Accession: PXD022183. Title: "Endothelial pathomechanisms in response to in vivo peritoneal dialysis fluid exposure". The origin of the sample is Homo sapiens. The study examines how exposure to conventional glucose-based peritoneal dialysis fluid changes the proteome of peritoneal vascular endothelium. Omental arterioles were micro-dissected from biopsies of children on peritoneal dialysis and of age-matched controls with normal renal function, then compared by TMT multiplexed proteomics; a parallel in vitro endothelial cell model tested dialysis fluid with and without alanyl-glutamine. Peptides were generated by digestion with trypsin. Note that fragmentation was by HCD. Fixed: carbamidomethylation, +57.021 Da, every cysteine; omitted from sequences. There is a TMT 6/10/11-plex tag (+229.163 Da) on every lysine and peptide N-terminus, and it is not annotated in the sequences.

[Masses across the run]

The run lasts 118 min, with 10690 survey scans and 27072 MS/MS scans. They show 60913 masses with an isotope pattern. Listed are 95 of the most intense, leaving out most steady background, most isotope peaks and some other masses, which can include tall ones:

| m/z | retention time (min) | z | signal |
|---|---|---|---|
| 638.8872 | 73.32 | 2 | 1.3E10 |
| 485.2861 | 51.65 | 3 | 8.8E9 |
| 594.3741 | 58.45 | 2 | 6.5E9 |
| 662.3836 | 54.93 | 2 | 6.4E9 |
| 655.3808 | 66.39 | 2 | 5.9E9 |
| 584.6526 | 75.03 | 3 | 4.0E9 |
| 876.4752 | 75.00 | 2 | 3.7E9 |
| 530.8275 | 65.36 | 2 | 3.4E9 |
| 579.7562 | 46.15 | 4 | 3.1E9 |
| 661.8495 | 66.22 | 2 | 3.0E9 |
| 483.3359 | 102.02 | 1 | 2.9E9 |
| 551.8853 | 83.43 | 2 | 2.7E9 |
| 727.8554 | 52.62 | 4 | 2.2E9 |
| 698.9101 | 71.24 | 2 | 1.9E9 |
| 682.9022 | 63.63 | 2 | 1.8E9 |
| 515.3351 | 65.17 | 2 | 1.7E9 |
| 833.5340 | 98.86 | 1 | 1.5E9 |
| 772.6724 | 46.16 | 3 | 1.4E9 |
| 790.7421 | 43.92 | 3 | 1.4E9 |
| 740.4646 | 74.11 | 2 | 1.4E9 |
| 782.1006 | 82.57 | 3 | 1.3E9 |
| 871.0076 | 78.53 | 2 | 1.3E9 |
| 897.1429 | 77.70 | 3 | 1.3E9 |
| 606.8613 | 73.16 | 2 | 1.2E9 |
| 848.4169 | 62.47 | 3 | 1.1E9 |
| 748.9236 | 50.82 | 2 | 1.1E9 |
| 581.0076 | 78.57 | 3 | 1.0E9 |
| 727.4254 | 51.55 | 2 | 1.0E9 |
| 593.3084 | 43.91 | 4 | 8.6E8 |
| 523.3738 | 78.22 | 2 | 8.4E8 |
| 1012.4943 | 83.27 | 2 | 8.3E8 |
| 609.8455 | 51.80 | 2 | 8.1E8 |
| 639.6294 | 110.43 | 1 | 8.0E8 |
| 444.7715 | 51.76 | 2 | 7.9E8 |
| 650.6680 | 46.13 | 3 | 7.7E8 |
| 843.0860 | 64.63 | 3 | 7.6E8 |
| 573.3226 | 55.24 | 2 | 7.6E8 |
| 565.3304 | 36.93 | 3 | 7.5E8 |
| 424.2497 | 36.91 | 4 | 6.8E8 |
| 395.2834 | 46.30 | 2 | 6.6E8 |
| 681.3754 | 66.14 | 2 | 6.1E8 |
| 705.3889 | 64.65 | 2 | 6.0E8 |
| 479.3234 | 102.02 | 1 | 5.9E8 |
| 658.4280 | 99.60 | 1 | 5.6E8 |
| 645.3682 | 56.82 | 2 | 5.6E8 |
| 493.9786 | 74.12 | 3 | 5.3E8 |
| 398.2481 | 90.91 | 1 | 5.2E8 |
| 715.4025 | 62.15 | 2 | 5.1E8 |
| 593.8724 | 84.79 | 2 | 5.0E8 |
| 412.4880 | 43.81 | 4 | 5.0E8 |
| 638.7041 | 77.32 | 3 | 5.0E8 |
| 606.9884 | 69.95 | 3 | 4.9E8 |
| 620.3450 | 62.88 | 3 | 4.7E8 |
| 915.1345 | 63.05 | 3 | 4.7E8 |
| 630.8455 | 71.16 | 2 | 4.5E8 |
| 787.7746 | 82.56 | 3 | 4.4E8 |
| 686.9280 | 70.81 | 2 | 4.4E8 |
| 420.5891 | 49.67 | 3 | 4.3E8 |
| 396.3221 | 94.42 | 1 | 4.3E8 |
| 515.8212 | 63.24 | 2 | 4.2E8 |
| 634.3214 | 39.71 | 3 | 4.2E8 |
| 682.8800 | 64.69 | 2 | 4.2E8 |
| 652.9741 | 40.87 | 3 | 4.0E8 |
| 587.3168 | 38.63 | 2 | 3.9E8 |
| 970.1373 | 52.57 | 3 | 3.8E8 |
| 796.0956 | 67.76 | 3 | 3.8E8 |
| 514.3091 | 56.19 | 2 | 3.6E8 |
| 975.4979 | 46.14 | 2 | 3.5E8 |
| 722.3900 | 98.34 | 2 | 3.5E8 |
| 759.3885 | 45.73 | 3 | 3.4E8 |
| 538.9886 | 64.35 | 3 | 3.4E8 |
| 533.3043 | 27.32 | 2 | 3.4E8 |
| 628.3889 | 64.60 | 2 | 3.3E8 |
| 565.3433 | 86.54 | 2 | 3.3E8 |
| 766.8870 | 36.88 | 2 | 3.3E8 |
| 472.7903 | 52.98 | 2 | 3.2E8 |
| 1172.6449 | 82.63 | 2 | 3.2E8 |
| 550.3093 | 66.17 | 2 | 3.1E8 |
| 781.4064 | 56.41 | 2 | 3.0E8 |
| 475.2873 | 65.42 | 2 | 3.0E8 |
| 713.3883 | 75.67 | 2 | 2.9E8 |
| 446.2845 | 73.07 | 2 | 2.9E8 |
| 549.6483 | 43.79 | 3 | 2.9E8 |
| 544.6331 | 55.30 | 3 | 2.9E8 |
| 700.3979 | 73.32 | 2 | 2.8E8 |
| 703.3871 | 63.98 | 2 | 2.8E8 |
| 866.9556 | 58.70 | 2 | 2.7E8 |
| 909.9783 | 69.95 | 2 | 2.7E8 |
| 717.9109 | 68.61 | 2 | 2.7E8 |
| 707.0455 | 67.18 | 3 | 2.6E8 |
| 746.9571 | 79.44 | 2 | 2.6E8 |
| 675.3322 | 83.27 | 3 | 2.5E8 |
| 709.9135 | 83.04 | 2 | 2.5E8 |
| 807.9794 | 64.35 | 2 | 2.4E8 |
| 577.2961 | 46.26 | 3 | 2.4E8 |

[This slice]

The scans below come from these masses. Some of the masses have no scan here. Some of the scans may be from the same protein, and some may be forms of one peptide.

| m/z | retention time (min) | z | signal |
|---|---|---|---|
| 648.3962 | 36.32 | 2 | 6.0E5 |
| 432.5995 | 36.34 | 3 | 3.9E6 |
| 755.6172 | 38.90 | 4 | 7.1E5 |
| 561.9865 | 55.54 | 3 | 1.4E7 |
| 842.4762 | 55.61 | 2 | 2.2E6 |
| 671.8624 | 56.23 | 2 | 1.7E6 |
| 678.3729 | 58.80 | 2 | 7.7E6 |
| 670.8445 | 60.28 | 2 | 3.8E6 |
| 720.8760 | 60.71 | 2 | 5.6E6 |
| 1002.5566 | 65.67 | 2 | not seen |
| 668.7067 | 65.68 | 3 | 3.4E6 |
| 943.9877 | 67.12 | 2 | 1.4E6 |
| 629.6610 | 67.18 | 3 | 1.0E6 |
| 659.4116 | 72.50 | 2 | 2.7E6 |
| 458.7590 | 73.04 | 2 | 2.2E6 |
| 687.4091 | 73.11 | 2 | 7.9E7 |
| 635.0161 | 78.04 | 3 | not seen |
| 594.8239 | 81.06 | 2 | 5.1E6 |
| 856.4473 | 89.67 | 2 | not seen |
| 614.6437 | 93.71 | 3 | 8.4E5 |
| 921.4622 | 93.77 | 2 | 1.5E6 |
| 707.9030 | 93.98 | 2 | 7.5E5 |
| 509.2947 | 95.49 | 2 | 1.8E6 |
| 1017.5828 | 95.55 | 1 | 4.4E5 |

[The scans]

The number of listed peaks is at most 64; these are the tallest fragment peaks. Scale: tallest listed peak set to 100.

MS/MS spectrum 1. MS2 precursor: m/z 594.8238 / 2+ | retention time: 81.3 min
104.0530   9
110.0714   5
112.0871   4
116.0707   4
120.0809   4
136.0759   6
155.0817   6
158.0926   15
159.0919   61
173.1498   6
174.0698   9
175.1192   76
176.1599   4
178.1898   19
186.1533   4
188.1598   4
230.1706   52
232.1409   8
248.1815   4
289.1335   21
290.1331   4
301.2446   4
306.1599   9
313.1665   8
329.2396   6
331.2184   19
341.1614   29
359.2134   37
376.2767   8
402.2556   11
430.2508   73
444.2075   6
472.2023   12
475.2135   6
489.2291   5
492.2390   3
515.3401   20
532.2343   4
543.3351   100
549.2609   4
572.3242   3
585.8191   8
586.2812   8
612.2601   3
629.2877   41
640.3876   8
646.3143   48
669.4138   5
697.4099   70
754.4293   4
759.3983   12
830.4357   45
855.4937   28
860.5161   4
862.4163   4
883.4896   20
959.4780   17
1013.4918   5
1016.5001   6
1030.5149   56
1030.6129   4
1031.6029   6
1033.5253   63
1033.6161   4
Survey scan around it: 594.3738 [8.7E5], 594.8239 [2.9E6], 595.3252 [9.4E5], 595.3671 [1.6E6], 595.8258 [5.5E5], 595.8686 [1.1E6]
Candidate sequences:
* EALPGWMR 0.99
From: Patatin-like phospholipase domain-containing protein 2 (PNPLA2, Q96AD5)
Peak annotations: 543.3351 b3, 175.1192 y1, 430.2508 b2, 697.4099 b5, 159.0919 imm W, 230.1706 intact tag, 646.3143 y5, 830.4357 y7, 629.2877 y5-NH3, 359.2134 b1, 341.1614 internal PGW, 855.4937 a6, 289.1335 y2-NH3, 515.3401 a3, 883.4896 b6, 331.2184 a1, 158.0926 y1-NH3, 472.2023 internal PGWM, 759.3983 y6, 402.2556 a2, 306.1599 y2, 104.0530 imm M, 585.8191 prec-H2O(2+), 640.3876 b4, 475.2135 y3-NH3, 155.0817 internal PG, 669.4138 a5, 112.0871 imm R-NH3, 532.2343 y4-NH3, 549.2609 y4, 492.2390 y3

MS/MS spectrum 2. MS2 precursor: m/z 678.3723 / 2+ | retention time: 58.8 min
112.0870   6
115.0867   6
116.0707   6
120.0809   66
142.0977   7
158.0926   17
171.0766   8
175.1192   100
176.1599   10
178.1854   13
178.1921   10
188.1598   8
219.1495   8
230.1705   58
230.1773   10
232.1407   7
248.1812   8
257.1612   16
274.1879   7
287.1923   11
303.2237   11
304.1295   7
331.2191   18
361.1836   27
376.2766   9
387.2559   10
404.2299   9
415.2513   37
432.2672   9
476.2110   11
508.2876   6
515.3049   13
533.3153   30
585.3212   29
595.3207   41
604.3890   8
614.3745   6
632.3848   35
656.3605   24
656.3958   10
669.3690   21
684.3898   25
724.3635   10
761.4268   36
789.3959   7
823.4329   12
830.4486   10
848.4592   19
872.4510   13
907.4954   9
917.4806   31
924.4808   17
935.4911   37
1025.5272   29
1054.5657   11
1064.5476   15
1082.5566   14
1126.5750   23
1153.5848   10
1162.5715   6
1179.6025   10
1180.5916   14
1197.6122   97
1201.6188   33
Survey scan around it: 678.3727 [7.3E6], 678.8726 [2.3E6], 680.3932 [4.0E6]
Candidate sequences:
* TTTVESSFVR 0.99
From: Smoothelin (SMTN, P53814)
Peak annotations: 175.1192 y1, 120.0809 imm F, 230.1705 intact tag, 595.3207 y5, 935.4911 b7, 761.4268 b5, 632.3848 b4, 917.4806 b7-H2O, 533.3153 b3, 1025.5272 y9, 669.3690 prec-H2O(2+), 848.4592 b6, 331.2191 b1, 158.0926 y1-NH3, 924.4808 y8, 257.1612 y2-NH3, 1064.5476 b8-H2O, 1082.5566 b8, 515.3049 b3-H2O, 823.4329 y7, 303.2237 a1, 1054.5657 a8, 830.4486 b6-H2O, 724.3635 y6, 432.2672 b2, 404.2299 y3-NH3, 907.4954 a7, 604.3890 a4, 274.1879 y2, 508.2876 y4, 614.3745 b4-H2O, 112.0870 imm R-NH3

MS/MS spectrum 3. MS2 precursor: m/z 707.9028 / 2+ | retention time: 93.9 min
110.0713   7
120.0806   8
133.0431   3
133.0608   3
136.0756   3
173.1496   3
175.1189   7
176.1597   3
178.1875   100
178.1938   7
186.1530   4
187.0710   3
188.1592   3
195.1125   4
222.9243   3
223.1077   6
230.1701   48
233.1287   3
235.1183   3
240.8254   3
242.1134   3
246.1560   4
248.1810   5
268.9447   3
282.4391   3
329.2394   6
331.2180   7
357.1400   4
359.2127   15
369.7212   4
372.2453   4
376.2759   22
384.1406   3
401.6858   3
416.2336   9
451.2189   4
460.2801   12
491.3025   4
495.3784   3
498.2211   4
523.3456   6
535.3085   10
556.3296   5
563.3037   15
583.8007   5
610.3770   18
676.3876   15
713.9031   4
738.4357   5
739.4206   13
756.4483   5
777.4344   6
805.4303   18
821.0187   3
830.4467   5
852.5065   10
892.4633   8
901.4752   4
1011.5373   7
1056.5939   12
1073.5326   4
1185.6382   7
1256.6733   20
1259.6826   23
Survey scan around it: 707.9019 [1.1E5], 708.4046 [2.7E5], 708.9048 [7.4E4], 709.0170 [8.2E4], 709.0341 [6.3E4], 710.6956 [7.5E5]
Candidate sequences:
* EGFLESFK 0.99
From: Mitochondrial inner membrane protein OXA1L (OXA1L, Q15070)
Peak annotations: 230.1701 intact tag, 376.2759 y1, 610.3770 y3, 805.4303 b5, 676.3876 b4, 359.2127 b1, 563.3037 b3, 739.4206 y4, 1056.5939 y7, 852.5065 y5, 535.3085 a3, 416.2336 b2, 892.4633 b6, 120.0806 imm F, 331.2180 a1, 777.4344 a5, 523.3456 y2

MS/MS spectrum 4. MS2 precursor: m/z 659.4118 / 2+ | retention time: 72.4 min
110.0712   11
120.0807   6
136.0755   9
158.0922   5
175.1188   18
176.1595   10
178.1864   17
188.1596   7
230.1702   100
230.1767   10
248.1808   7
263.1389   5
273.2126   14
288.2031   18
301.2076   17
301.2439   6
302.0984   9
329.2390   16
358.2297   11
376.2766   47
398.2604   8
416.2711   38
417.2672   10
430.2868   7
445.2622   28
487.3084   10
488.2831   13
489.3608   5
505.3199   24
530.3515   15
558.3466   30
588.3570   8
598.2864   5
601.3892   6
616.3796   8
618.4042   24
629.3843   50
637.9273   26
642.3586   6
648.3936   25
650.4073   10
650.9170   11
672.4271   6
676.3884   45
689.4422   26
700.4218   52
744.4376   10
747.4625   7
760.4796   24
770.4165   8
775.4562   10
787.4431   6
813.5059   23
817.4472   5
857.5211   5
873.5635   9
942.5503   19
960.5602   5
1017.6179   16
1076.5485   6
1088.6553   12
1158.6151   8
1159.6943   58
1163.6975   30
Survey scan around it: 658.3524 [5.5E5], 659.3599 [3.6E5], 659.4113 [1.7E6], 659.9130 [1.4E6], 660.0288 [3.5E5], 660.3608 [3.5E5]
Candidate sequences:
* AGSLAALEK 0.99
From: Smoothelin (SMTN, P53814)
Peak annotations: 230.1702 intact tag, 700.4218 b6, 629.3843 b5, 376.2766 y1, 558.3466 b4, 445.2622 b3, 689.4422 y4, 760.4796 y5, 505.3199 y2, 618.4042 y3, 813.5059 b7, 942.5503 b8, 301.2076 b1, 1017.6179 y8, 530.3515 a4, 273.2126 a1, 358.2297 b2, 487.3084 y2-H2O, 417.2672 a3, 650.4073 prec-H2O(2+), 873.5635 y6, 672.4271 a6, 601.3892 a5

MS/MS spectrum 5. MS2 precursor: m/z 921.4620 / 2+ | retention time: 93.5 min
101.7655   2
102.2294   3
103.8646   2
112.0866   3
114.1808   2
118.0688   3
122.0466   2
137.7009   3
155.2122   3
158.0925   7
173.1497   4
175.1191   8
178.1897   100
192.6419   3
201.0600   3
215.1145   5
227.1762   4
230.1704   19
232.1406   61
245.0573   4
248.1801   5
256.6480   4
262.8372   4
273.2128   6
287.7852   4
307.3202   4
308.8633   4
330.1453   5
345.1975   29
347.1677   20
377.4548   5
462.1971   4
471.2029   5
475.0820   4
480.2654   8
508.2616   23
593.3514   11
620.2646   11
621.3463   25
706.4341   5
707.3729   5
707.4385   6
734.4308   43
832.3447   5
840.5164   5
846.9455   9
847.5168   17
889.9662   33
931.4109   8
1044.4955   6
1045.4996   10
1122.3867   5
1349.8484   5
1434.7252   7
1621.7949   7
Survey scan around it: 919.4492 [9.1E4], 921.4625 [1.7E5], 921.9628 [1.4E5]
Candidate sequences:
* DYLLLVM(ox)EGTDDGR 0.99
From: Adipocyte plasma membrane-associated protein (APMAP, Q9HDC9)
Peak annotations: 232.1406 y2, 734.4308 b4, 345.1975 b1, 621.3463 b3, 508.2616 b2, 347.1677 y3, 230.1704 intact tag, 847.5168 b5, 620.2646 y6, 593.3514 a3, 480.2654 a2, 175.1191 y1, 931.4109 y9-CH4SO, 158.0925 y1-NH3, 1044.4955 y10-CH4SO, 330.1453 y3-NH3, 706.4341 a4, 832.3447 y8-CH4SO, 215.1145 y2-NH3, 462.1971 y4, 227.1762 internal LL, 112.0866 imm R-NH3

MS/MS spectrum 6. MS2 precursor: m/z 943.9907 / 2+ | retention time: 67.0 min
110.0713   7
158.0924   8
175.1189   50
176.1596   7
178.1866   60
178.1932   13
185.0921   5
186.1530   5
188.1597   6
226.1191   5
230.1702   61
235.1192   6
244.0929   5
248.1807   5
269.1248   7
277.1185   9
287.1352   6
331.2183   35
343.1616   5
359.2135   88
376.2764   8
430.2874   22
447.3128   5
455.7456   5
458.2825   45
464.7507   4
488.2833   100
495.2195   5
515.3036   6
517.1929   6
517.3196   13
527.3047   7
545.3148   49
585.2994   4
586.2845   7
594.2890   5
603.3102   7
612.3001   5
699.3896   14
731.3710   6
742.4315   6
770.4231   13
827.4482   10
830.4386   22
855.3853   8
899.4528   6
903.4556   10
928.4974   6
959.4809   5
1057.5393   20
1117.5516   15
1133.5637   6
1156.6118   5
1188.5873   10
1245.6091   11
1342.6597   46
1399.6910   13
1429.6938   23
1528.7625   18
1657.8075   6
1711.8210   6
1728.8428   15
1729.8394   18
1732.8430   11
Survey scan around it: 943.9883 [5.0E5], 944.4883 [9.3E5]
Candidate sequences:
* EVSPGAGTEVQDALER 0.99
From: NAD(+) hydrolase SARM1 (SARM1, Q6SZW1)
Peak annotations: 488.2833 y4, 359.2135 b1, 230.1702 intact tag, 175.1189 y1, 545.3148 b3, 1342.6597 y13, 458.2825 b2, 331.2183 a1, 1429.6938 y14, 830.4386 y7, 430.2874 a2, 1057.5393 b9, 1528.7625 y15, 1117.5516 y10, 699.3896 b5, 770.4231 b6, 517.3196 a3, 1399.6910 b12, 1245.6091 y12, 827.4482 b7, 1188.5873 y11, 158.0924 y1-NH3, 527.3047 b3-H2O, 603.3102 y5, 586.2845 y5-NH3, 742.4315 a6, 287.1352 y2-NH3, 928.4974 b8, 731.3710 y6, 185.0921 internal SP, 1156.6118 b10, 244.0929 internal QD, 226.1191 internal PGA, 343.1616 internal VQD, 959.4809 y8, 585.2994 y5-H2O

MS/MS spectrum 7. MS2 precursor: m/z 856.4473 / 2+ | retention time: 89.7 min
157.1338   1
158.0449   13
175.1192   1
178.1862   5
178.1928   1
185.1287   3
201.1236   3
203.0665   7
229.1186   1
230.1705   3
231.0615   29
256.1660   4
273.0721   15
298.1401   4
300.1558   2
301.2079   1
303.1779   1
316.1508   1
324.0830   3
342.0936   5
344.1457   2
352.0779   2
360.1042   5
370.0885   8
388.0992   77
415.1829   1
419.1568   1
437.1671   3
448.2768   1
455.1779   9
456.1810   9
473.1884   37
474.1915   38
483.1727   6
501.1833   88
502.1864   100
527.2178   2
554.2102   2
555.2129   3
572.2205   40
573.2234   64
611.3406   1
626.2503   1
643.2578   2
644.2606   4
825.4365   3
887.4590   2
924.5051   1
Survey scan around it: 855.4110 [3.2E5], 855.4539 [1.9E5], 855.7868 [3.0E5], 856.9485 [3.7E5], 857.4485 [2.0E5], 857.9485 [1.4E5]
Candidate sequences:
* AFYVN(deam)VLNEEQR 0.60
* another sequence or form 0.40
From: Catalase (CAT, P04040), if the peptide is right
Peak annotations: 230.1705 intact tag, 825.4365 b5, 887.4590 y7, 301.2079 b1, 611.3406 b3, 175.1192 y1, 303.1779 y2, 448.2768 b2, 924.5051 b6

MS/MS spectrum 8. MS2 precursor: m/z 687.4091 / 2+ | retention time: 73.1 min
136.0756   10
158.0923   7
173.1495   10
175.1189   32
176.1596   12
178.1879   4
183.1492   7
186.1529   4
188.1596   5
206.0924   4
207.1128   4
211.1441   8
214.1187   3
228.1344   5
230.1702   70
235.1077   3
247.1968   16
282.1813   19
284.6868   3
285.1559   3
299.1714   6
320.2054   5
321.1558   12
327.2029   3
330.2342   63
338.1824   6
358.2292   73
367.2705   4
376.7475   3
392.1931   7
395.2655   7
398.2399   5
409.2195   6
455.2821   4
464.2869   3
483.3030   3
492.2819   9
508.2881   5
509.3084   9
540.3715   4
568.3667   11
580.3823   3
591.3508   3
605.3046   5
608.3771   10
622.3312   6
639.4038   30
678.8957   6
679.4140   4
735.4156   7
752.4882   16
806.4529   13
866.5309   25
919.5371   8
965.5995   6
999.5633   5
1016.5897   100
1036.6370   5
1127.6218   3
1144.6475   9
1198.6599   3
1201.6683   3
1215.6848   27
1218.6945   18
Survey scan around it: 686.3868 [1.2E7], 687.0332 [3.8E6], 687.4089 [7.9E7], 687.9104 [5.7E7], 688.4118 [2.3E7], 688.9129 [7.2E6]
Candidate sequences:
* QPLALNVAYR 0.99
From: Interleukin enhancer-binding factor 2 (ILF2, Q12905)
Peak annotations: 1016.5897 y9, 358.2292 b1, 230.1702 intact tag, 330.2342 a1, 175.1189 y1, 639.4038 b4, 866.5309 b6, 282.1813 internal PLA, 752.4882 b5, 806.4529 y7, 321.1558 y2-NH3, 568.3667 b3, 136.0756 imm Y, 608.3771 internal PLALNV, 509.3084 internal PLALN, 211.1441 internal PL, 919.5371 y8, 183.1492 internal PL-CO, 395.2655 internal PLAL, 735.4156 y6, 158.0923 y1-NH3, 392.1931 y3-NH3, 678.8957 prec-NH3(2+), 409.2195 y3, 338.1824 y2, 622.3312 y5, 965.5995 b7, 299.1714 internal ALN, 228.1344 internal LN, 999.5633 y9-NH3, 508.2881 y4, 605.3046 y5-NH3, 1036.6370 b8, 398.2399 internal ALNV, 455.2821 b2, 207.1128 internal AY-CO, 540.3715 a3, 285.1559 internal NVA, 214.1187 internal NV, 327.2029 internal LNV, 235.1077 internal AY

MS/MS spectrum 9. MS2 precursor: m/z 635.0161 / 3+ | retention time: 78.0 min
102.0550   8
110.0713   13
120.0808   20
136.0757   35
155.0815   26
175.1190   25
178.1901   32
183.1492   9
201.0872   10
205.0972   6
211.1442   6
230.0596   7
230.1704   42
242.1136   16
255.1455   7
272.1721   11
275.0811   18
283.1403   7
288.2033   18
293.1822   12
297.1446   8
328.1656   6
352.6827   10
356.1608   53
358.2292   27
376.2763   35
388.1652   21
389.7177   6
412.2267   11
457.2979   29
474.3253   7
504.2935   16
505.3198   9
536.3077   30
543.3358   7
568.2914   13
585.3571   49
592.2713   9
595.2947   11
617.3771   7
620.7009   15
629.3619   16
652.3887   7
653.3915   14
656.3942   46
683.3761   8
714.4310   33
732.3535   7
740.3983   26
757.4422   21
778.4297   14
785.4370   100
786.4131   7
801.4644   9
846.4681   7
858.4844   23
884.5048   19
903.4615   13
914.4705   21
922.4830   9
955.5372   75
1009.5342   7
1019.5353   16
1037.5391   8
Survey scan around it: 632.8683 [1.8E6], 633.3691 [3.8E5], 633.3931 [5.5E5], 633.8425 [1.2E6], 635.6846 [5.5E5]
Candidate sequences:
* QVQAEVPGSPIFVM(ox)R 0.99
From: Acetyl-CoA carboxylase 1 (ACACA, Q13085)
Peak annotations: 785.4370 b5, 955.5372 y9-CH4SO, 585.3571 b3, 656.3942 b4, 230.1704 intact tag, 714.4310 y6-CH4SO, 457.2979 b2, 358.2292 b1, 175.1190 y1, 858.4844 y8-CH4SO, 757.4422 a5, 120.0808 imm F, 884.5048 b6, 242.1136 internal PGS, 504.2935 y4-CH4SO, 1019.5353 y9, 778.4297 y6, 568.2914 y4, 801.4644 y7-CH4SO, 922.4830 y8, 102.0550 imm E, 617.3771 y5-CH4SO, 389.7177 y6(2+)
Probable second peptide in the scan: DYSHYYTTIQDLR, 3+, precursor 635.32. Ions: 288.2033 y2, 595.2947 b3, 732.3535 b4, 846.4681 y7, 1009.5342 y8

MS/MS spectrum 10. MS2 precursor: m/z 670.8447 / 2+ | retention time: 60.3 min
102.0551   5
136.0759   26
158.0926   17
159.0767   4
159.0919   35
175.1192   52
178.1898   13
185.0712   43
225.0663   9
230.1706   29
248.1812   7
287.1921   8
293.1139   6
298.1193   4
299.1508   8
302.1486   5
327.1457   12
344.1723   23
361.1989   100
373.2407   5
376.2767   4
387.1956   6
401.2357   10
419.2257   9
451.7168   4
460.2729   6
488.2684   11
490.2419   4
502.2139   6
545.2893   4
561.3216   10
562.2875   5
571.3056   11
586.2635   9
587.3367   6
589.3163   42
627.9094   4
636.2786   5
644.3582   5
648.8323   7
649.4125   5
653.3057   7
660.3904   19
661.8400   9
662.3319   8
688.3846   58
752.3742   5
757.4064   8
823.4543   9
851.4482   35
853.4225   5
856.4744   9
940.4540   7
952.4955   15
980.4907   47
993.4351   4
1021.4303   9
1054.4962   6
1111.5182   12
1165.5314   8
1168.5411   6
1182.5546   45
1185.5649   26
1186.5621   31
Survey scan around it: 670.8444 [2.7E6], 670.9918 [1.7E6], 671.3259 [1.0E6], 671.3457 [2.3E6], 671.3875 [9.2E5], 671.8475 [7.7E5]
Candidate sequences:
* GNSTVYEWR 0.99
From: CDK5 regulatory subunit-associated protein 3 (CDK5RAP3, Q96JB5)
Peak annotations: 361.1989 y2, 688.3846 b5, 175.1192 y1, 980.4907 b7, 589.3163 b4, 159.0919 imm W, 851.4482 b6, 230.1706 intact tag, 136.0759 imm Y, 344.1723 y2-NH3, 660.3904 a5, 158.0926 y1-NH3, 952.4955 a7, 488.2684 b3, 571.3056 b4-H2O, 561.3216 a4, 401.2357 b2, 823.4543 a6, 661.8400 prec-H2O(2+), 287.1921 b1, 662.3319 prec-NH3(2+), 940.4540 y7, 653.3057 y4, 1054.4962 y8, 293.1139 internal YE, 460.2729 a3, 853.4225 y6, 752.3742 y5, 102.0551 imm E, 636.2786 y4-NH3, 373.2407 a2, 490.2419 y3

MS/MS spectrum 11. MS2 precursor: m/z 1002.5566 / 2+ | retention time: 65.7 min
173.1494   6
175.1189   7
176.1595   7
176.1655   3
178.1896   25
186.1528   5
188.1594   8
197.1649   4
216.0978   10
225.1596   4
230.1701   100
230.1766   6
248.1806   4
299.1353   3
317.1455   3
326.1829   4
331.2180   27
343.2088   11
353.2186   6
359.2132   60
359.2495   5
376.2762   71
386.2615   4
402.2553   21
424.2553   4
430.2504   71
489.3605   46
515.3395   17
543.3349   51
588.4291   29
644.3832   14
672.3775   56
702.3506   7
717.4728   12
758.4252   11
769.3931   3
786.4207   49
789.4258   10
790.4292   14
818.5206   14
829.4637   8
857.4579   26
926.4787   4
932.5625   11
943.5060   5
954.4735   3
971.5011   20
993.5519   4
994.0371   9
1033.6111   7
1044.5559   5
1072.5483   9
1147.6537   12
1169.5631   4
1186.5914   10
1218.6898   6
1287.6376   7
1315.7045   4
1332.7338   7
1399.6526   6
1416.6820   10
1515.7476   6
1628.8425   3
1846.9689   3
Candidate sequences:
* EALENANTNTEVLK 0.99
From: Charged multivesicular body protein 4b (CHMP4B, Q9H444)
Peak annotations: 230.1701 intact tag, 430.2504 b2, 376.2762 y1, 359.2132 b1, 672.3775 b4, 543.3349 b3, 786.4207 b5, 489.3605 y2, 588.4291 y3, 331.2180 a1, 857.4579 b6, 402.2553 a2, 971.5011 b7, 515.3395 a3, 818.5206 y5, 644.3832 a4, 717.4728 y4, 1147.6537 y8, 932.5625 y6, 758.4252 a5, 1186.5914 b9, 1416.6820 b11, 216.0978 internal NT, 1072.5483 b8, 994.0371 prec-NH3(2+), 829.4637 a6, 1033.6111 y7, 1332.7338 y10, 1287.6376 b10, 1399.6526 b11-NH3, 1218.6898 y9, 1515.7476 b12, 1044.5559 a8, 943.5060 a7, 359.2495 y1-NH3, 1169.5631 b9-NH3, 1315.7045 y10-NH3, 993.5519 prec-H2O(2+), 954.4735 b7-NH3, 769.3931 b5-NH3, 299.1353 internal TNT-H2O, 1628.8425 b13, 317.1455 internal TNT

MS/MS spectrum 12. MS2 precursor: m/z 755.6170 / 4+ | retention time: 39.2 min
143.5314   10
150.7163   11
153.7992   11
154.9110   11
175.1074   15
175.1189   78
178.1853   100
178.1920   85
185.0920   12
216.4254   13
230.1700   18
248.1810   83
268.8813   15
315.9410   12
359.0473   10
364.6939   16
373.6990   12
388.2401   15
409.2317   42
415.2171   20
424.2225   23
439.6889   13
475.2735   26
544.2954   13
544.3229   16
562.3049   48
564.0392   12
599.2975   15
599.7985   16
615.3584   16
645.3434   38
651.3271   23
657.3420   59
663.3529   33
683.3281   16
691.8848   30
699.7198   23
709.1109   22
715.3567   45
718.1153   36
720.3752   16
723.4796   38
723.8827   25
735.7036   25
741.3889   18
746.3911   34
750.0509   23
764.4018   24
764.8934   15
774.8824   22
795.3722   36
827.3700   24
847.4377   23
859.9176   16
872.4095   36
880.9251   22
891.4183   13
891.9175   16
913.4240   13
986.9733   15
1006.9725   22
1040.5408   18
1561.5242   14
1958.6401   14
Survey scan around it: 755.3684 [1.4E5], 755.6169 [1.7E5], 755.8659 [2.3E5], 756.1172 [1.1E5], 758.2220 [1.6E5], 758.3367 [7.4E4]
Candidate sequences: no confident match

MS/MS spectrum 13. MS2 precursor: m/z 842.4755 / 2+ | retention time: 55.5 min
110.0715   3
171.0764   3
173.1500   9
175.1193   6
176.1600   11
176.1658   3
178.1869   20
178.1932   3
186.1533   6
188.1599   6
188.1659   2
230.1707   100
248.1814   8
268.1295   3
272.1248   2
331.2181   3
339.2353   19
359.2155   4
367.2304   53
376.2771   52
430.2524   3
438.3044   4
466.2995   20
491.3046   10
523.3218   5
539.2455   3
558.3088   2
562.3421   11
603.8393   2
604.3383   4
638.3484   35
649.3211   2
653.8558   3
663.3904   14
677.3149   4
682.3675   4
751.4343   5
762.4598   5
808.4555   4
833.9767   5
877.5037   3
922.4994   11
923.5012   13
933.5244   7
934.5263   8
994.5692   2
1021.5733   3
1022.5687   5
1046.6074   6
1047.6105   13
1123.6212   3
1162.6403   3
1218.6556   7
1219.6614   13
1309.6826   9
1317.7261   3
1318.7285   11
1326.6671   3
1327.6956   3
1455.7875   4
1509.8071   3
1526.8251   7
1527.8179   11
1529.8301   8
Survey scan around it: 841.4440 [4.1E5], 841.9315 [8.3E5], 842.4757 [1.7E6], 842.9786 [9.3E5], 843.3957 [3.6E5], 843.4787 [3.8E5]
Candidate sequences:
* HVGDLGNVTADK 0.99
From: Superoxide dismutase [Cu-Zn] (SOD1, P00441)
Peak annotations: 230.1707 intact tag, 367.2304 b1, 376.2771 y1, 638.3484 b4, 466.2995 b2, 339.2353 a1, 663.3904 y4, 562.3421 y3, 922.4994 b7, 491.3046 y2, 934.5263 y7 13C, 933.5244 y7, 1218.6556 y10, 1046.6074 y8, 751.4343 b5, 523.3218 b3, 762.4598 y5, 438.3044 a2, 808.4555 b6, 1317.7261 y11, 1021.5733 b8, 110.0715 imm H, 272.1248 internal VGD

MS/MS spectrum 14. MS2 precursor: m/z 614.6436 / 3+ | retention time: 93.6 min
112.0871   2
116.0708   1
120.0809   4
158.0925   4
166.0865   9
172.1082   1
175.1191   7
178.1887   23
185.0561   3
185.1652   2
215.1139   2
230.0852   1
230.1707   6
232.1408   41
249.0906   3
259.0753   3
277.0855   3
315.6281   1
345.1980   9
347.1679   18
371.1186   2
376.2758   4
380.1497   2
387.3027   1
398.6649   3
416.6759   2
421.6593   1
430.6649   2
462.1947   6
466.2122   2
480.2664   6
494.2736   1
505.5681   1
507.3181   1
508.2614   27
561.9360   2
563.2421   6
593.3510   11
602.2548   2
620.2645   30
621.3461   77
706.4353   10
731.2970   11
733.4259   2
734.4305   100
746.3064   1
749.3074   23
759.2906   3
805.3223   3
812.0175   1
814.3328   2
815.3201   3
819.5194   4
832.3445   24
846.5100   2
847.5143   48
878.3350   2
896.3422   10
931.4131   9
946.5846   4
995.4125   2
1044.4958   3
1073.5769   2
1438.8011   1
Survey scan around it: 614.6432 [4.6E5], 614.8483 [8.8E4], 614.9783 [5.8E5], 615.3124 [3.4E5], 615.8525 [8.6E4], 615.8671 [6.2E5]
Same neutral mass as scan 5, at another charge and at about the same time. Shared peaks include scan 5's b3, b4, b5, y1, y2, y3, y4 and y6.
Candidate sequences:
* DYLLLVM(ox)EGTDDGR 0.99
From: Adipocyte plasma membrane-associated protein (APMAP, Q9HDC9)
Peak annotations: 734.4305 b4, 621.3461 b3, 847.5143 b5, 232.1408 y2, 620.2645 y6, 508.2614 b2, 832.3445 y8-CH4SO, 749.3074 y7, 347.1679 y3, 593.3510 a3, 731.2970 y7-H2O, 896.3422 y8, 706.4353 a4, 345.1980 b1, 931.4131 y9-CH4SO, 175.1191 y1, 462.1947 y4, 480.2664 a2, 230.1707 intact tag, 563.2421 y5, 158.0925 y1-NH3, 819.5194 a5, 946.5846 b6, 277.0855 internal M(ox)E, 249.0906 internal M(ox)E-CO, 259.0753 internal M(ox)E-H2O, 1044.4958 y10-CH4SO, 602.2548 y6-H2O, 112.0871 imm R-NH3, 215.1139 y2-NH3, 878.3350 y8-H2O, 995.4125 y9

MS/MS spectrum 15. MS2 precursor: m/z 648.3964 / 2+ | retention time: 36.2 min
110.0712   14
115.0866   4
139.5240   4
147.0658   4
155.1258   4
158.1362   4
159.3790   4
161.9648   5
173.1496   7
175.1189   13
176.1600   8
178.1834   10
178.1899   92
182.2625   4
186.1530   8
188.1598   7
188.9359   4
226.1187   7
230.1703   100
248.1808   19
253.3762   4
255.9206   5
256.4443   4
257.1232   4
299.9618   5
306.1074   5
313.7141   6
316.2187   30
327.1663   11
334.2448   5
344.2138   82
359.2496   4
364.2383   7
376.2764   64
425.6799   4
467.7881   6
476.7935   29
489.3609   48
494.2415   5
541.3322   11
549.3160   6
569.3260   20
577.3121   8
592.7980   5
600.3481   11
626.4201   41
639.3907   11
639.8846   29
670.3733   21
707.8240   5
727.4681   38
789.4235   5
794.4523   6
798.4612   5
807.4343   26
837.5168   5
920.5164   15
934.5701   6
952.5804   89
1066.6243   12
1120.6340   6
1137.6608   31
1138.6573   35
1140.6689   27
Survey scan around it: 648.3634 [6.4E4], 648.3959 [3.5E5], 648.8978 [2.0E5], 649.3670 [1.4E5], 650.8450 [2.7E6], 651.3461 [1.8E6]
Candidate sequences:
* NPQTHLK 0.95
From: Catalase (CAT, P04040)
Peak annotations: 230.1703 intact tag, 952.5804 y6, 344.2138 b1, 376.2764 y1, 489.3609 y2, 626.4201 y3, 727.4681 y4, 316.2187 a1, 639.8846 prec-NH3(2+), 476.7935 y6(2+), 807.4343 b5, 670.3733 b4, 569.3260 b3, 920.5164 b6, 110.0712 imm H, 639.3907 prec-H2O(2+), 327.1663 internal PQT, 541.3322 a3, 577.3121 internal PQTHL, 226.1187 internal PQ, 364.2383 y4(2+), 934.5701 y6-H2O, 467.7881 y6-H2O(2+), 837.5168 y5-H2O, 789.4235 b5-H2O, 359.2496 y1-NH3

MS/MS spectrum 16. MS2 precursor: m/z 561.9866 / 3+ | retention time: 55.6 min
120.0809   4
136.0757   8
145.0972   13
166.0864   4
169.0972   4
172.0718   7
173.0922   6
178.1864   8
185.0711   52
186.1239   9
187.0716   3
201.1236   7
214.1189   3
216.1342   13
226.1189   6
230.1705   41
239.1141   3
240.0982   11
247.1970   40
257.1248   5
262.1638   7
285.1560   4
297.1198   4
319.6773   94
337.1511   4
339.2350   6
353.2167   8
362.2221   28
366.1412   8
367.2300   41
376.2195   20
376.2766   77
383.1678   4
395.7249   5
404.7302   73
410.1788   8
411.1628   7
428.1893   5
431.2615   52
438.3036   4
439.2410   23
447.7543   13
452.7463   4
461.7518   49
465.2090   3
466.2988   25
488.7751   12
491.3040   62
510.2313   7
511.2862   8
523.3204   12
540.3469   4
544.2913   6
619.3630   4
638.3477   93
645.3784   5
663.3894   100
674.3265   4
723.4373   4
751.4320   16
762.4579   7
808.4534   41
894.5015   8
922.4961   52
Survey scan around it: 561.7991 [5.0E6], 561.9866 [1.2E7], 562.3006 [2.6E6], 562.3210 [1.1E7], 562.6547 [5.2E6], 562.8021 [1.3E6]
The same neutral mass as scan 13, at another charge and at about the same time. The peaks in common include scan 13's b4, b5, b6, b7, y1, y2, y4 and y5.
Candidate sequences:
* HVGDLGNVTADK 0.99
From: Superoxide dismutase [Cu-Zn] (SOD1, P00441)
Peak annotations: 663.3894 y4, 319.6773 b4(2+), 638.3477 b4, 376.2766 y1, 404.7302 b6(2+), 491.3040 y2, 922.4961 b7, 461.7518 b7(2+), 808.4534 b6, 367.2300 b1, 230.1705 intact tag, 466.2988 b2, 376.2195 b5(2+), 751.4320 b5, 145.0972 internal TA-CO, 523.3204 b3, 186.1239 internal NV-CO, 894.5015 a7, 511.2862 b8(2+), 172.0718 internal GN, 262.1638 b3(2+), 762.4579 y5, 201.1236 internal VT, 339.2350 a1, 173.0922 internal TA, 395.7249 b6-H2O(2+), 645.3784 y4-H2O, 452.7463 b7-H2O(2+), 723.4373 a5, 285.1560 internal LGN, 438.3036 a2, 187.0716 internal AD, 214.1189 internal NV

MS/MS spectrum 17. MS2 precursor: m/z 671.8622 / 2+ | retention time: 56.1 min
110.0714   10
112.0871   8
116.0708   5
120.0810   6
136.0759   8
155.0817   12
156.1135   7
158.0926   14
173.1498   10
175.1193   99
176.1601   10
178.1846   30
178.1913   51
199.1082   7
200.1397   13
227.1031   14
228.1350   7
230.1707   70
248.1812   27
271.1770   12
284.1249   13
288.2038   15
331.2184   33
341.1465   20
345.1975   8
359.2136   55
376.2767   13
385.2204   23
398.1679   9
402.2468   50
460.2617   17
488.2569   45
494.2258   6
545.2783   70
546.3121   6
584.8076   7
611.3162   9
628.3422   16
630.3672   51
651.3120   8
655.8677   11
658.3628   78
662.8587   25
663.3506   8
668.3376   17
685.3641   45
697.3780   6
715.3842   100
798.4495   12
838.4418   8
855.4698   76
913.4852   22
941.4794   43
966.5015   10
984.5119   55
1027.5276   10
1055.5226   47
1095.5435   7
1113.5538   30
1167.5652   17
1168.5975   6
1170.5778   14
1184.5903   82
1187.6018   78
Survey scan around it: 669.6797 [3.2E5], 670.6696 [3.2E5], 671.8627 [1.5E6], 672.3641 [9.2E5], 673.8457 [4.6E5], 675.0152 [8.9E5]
Candidate sequences:
* EEGIGPENLR 0.99
From: Acetyl-CoA carboxylase 1 (ACACA, Q13085)
Peak annotations: 715.3842 b5, 175.1193 y1, 658.3628 b4, 855.4698 y8, 230.1707 intact tag, 545.2783 b3, 359.2136 b1, 984.5119 y9, 630.3672 a4, 402.2468 y3, 1055.5226 b8, 685.3641 y6, 488.2569 b2, 941.4794 b7, 331.2184 a1, 662.8587 prec-H2O(2+), 385.2204 y3-NH3, 913.4852 a7, 341.1465 internal PEN, 460.2617 a2, 668.3376 y6-NH3, 628.3422 y5, 288.2038 y2, 158.0926 y1-NH3, 227.1031 internal PE, 284.1249 internal GPE, 200.1397 internal NL-CO, 155.0817 internal GP, 271.1770 y2-NH3, 798.4495 y7, 1027.5276 a8, 966.5015 y9-H2O, 611.3162 y5-NH3, 398.1679 internal GPEN, 838.4418 y8-NH3, 112.0871 imm R-NH3, 663.3506 prec-NH3(2+), 199.1082 internal PE-CO, 228.1350 internal NL, 1168.5975 b9, 697.3780 b5-H2O

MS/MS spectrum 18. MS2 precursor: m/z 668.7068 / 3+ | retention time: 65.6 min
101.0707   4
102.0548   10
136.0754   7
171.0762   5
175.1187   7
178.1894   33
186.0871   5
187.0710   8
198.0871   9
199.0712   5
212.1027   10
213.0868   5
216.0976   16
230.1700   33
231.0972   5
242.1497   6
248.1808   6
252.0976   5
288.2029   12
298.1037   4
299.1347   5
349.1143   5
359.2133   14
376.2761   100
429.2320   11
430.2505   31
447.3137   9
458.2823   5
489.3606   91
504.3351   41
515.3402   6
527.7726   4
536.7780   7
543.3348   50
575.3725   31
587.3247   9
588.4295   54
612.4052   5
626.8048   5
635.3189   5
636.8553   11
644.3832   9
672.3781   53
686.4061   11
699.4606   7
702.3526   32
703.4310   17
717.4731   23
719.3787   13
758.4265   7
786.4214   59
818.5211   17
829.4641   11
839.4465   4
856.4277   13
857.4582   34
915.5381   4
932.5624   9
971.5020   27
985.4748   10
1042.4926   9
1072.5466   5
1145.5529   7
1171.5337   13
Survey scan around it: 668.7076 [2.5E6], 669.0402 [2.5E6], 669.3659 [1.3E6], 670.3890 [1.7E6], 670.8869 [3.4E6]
The same neutral mass as scan 11, at another charge and at about the same time. Shared peaks include that scan's b7, b8, y1, y2, y3, y4, y5 and y6.
Candidate sequences:
* EALENANTNTEVLK 0.99
From: Charged multivesicular body protein 4b (CHMP4B, Q9H444)
Peak annotations: 376.2761 y1, 489.3606 y2, 786.4214 b5, 588.4295 y3, 672.3781 b4, 543.3348 b3, 857.4582 b6, 230.1700 intact tag, 430.2505 b2, 971.5020 b7, 717.4731 y4, 818.5211 y5, 216.0976 internal NT, 359.2133 b1, 829.4641 a6, 102.0548 imm E, 198.0871 internal NT-H2O, 644.3832 a4, 932.5624 y6, 699.4606 y4-H2O, 758.4265 a5, 515.3402 a3, 231.0972 internal TE, 186.0871 internal NA, 1072.5466 b8, 213.0868 internal TE-H2O, 915.5381 y6-NH3, 839.4465 b6-H2O

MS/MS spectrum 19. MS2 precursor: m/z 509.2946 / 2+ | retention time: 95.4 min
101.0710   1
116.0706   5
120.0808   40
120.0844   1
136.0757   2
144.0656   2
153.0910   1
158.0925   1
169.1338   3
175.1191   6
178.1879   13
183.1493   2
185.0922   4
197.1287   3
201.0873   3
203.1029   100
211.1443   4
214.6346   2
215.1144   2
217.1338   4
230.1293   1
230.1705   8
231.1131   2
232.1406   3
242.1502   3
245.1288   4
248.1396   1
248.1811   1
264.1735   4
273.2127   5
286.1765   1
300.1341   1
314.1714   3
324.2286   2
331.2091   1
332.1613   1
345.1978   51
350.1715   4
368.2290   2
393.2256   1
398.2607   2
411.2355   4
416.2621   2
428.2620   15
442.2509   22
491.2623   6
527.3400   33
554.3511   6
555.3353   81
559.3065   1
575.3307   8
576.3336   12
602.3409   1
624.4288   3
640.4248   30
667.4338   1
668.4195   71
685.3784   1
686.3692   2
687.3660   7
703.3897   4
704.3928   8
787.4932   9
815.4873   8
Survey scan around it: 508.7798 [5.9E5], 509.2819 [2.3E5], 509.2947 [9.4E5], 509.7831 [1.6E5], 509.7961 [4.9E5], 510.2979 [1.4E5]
Candidate sequences:
* DPILFPS 0.85
* another sequence or form 0.15
From: Catalase (CAT, P04040)
Peak annotations: 203.1029 y2, 555.3353 b3, 668.4195 b4, 345.1978 b1, 120.0808 imm F, 527.3400 a3, 640.4248 a4, 442.2509 b2, 787.4932 a5, 230.1705 intact tag, 815.4873 b5, 245.1288 internal FP, 217.1338 internal FP-CO, 211.1443 internal PI, 185.0922 y2-H2O, 350.1715 y3, 183.1493 internal PI-CO, 324.2286 internal PIL, 332.1613 y3-H2O

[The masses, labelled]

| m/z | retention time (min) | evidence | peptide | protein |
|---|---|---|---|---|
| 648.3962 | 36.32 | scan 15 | NPQTHLK | CAT |
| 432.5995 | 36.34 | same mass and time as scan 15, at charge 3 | NPQTHLK | CAT |
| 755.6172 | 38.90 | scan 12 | no label | - |
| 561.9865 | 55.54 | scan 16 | HVGDLGNVTADK | SOD1 |
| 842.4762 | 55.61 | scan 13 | HVGDLGNVTADK | SOD1 |
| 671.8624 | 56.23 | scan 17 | EEGIGPENLR | ACACA |
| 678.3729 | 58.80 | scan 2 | TTTVESSFVR | SMTN |
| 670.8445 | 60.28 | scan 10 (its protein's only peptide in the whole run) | GNSTVYEWR | CDK5RAP3 (rests on one peptide) |
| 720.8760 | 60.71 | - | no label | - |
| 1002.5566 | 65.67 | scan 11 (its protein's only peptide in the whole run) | EALENANTNTEVLK | CHMP4B (rests on one peptide) |
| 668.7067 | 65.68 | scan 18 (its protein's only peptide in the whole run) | EALENANTNTEVLK | CHMP4B (rests on one peptide) |
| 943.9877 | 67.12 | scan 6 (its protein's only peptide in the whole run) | EVSPGAGTEVQDALER | SARM1 (rests on one peptide) |
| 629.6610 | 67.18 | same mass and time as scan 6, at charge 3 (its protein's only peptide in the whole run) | EVSPGAGTEVQDALER | SARM1 (rests on one peptide) |
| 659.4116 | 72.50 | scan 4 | AGSLAALEK | SMTN |
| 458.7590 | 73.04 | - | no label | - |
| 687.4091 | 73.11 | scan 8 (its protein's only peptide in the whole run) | QPLALNVAYR | ILF2 (rests on one peptide) |
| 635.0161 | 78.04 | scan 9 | QVQAEVPGSPIFVM(ox)R | ACACA |
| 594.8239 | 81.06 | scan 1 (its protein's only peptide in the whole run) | EALPGWMR | PNPLA2 (rests on one peptide) |
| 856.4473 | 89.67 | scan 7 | AFYVN(deam)VLNEEQR (uncertain) | CAT, if the peptide is right |
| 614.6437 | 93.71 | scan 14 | DYLLLVM(ox)EGTDDGR | APMAP |
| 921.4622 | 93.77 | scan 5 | DYLLLVM(ox)EGTDDGR | APMAP |
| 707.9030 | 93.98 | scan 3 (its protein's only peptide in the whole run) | EGFLESFK | OXA1L (rests on one peptide) |
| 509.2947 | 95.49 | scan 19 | DPILFPS | CAT |
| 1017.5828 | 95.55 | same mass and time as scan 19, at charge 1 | DPILFPS | CAT |

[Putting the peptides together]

- Scans 2 and 4: 2 peptides of Smoothelin (SMTN, P53814). These scans cover residues 684-693 and 732-740 of its 917 residues.
- Scans 9 and 17: 2 peptides of Acetyl-CoA carboxylase 1 (ACACA, Q13085). These scans cover residues 336-350 and 1789-1798 of its 2346 residues.
- Scans 15 and 19: 2 peptides of Catalase (CAT, P04040). These scans cover residues 157-163 and 171-177 of its 527 residues. Scan 7 may belong here too.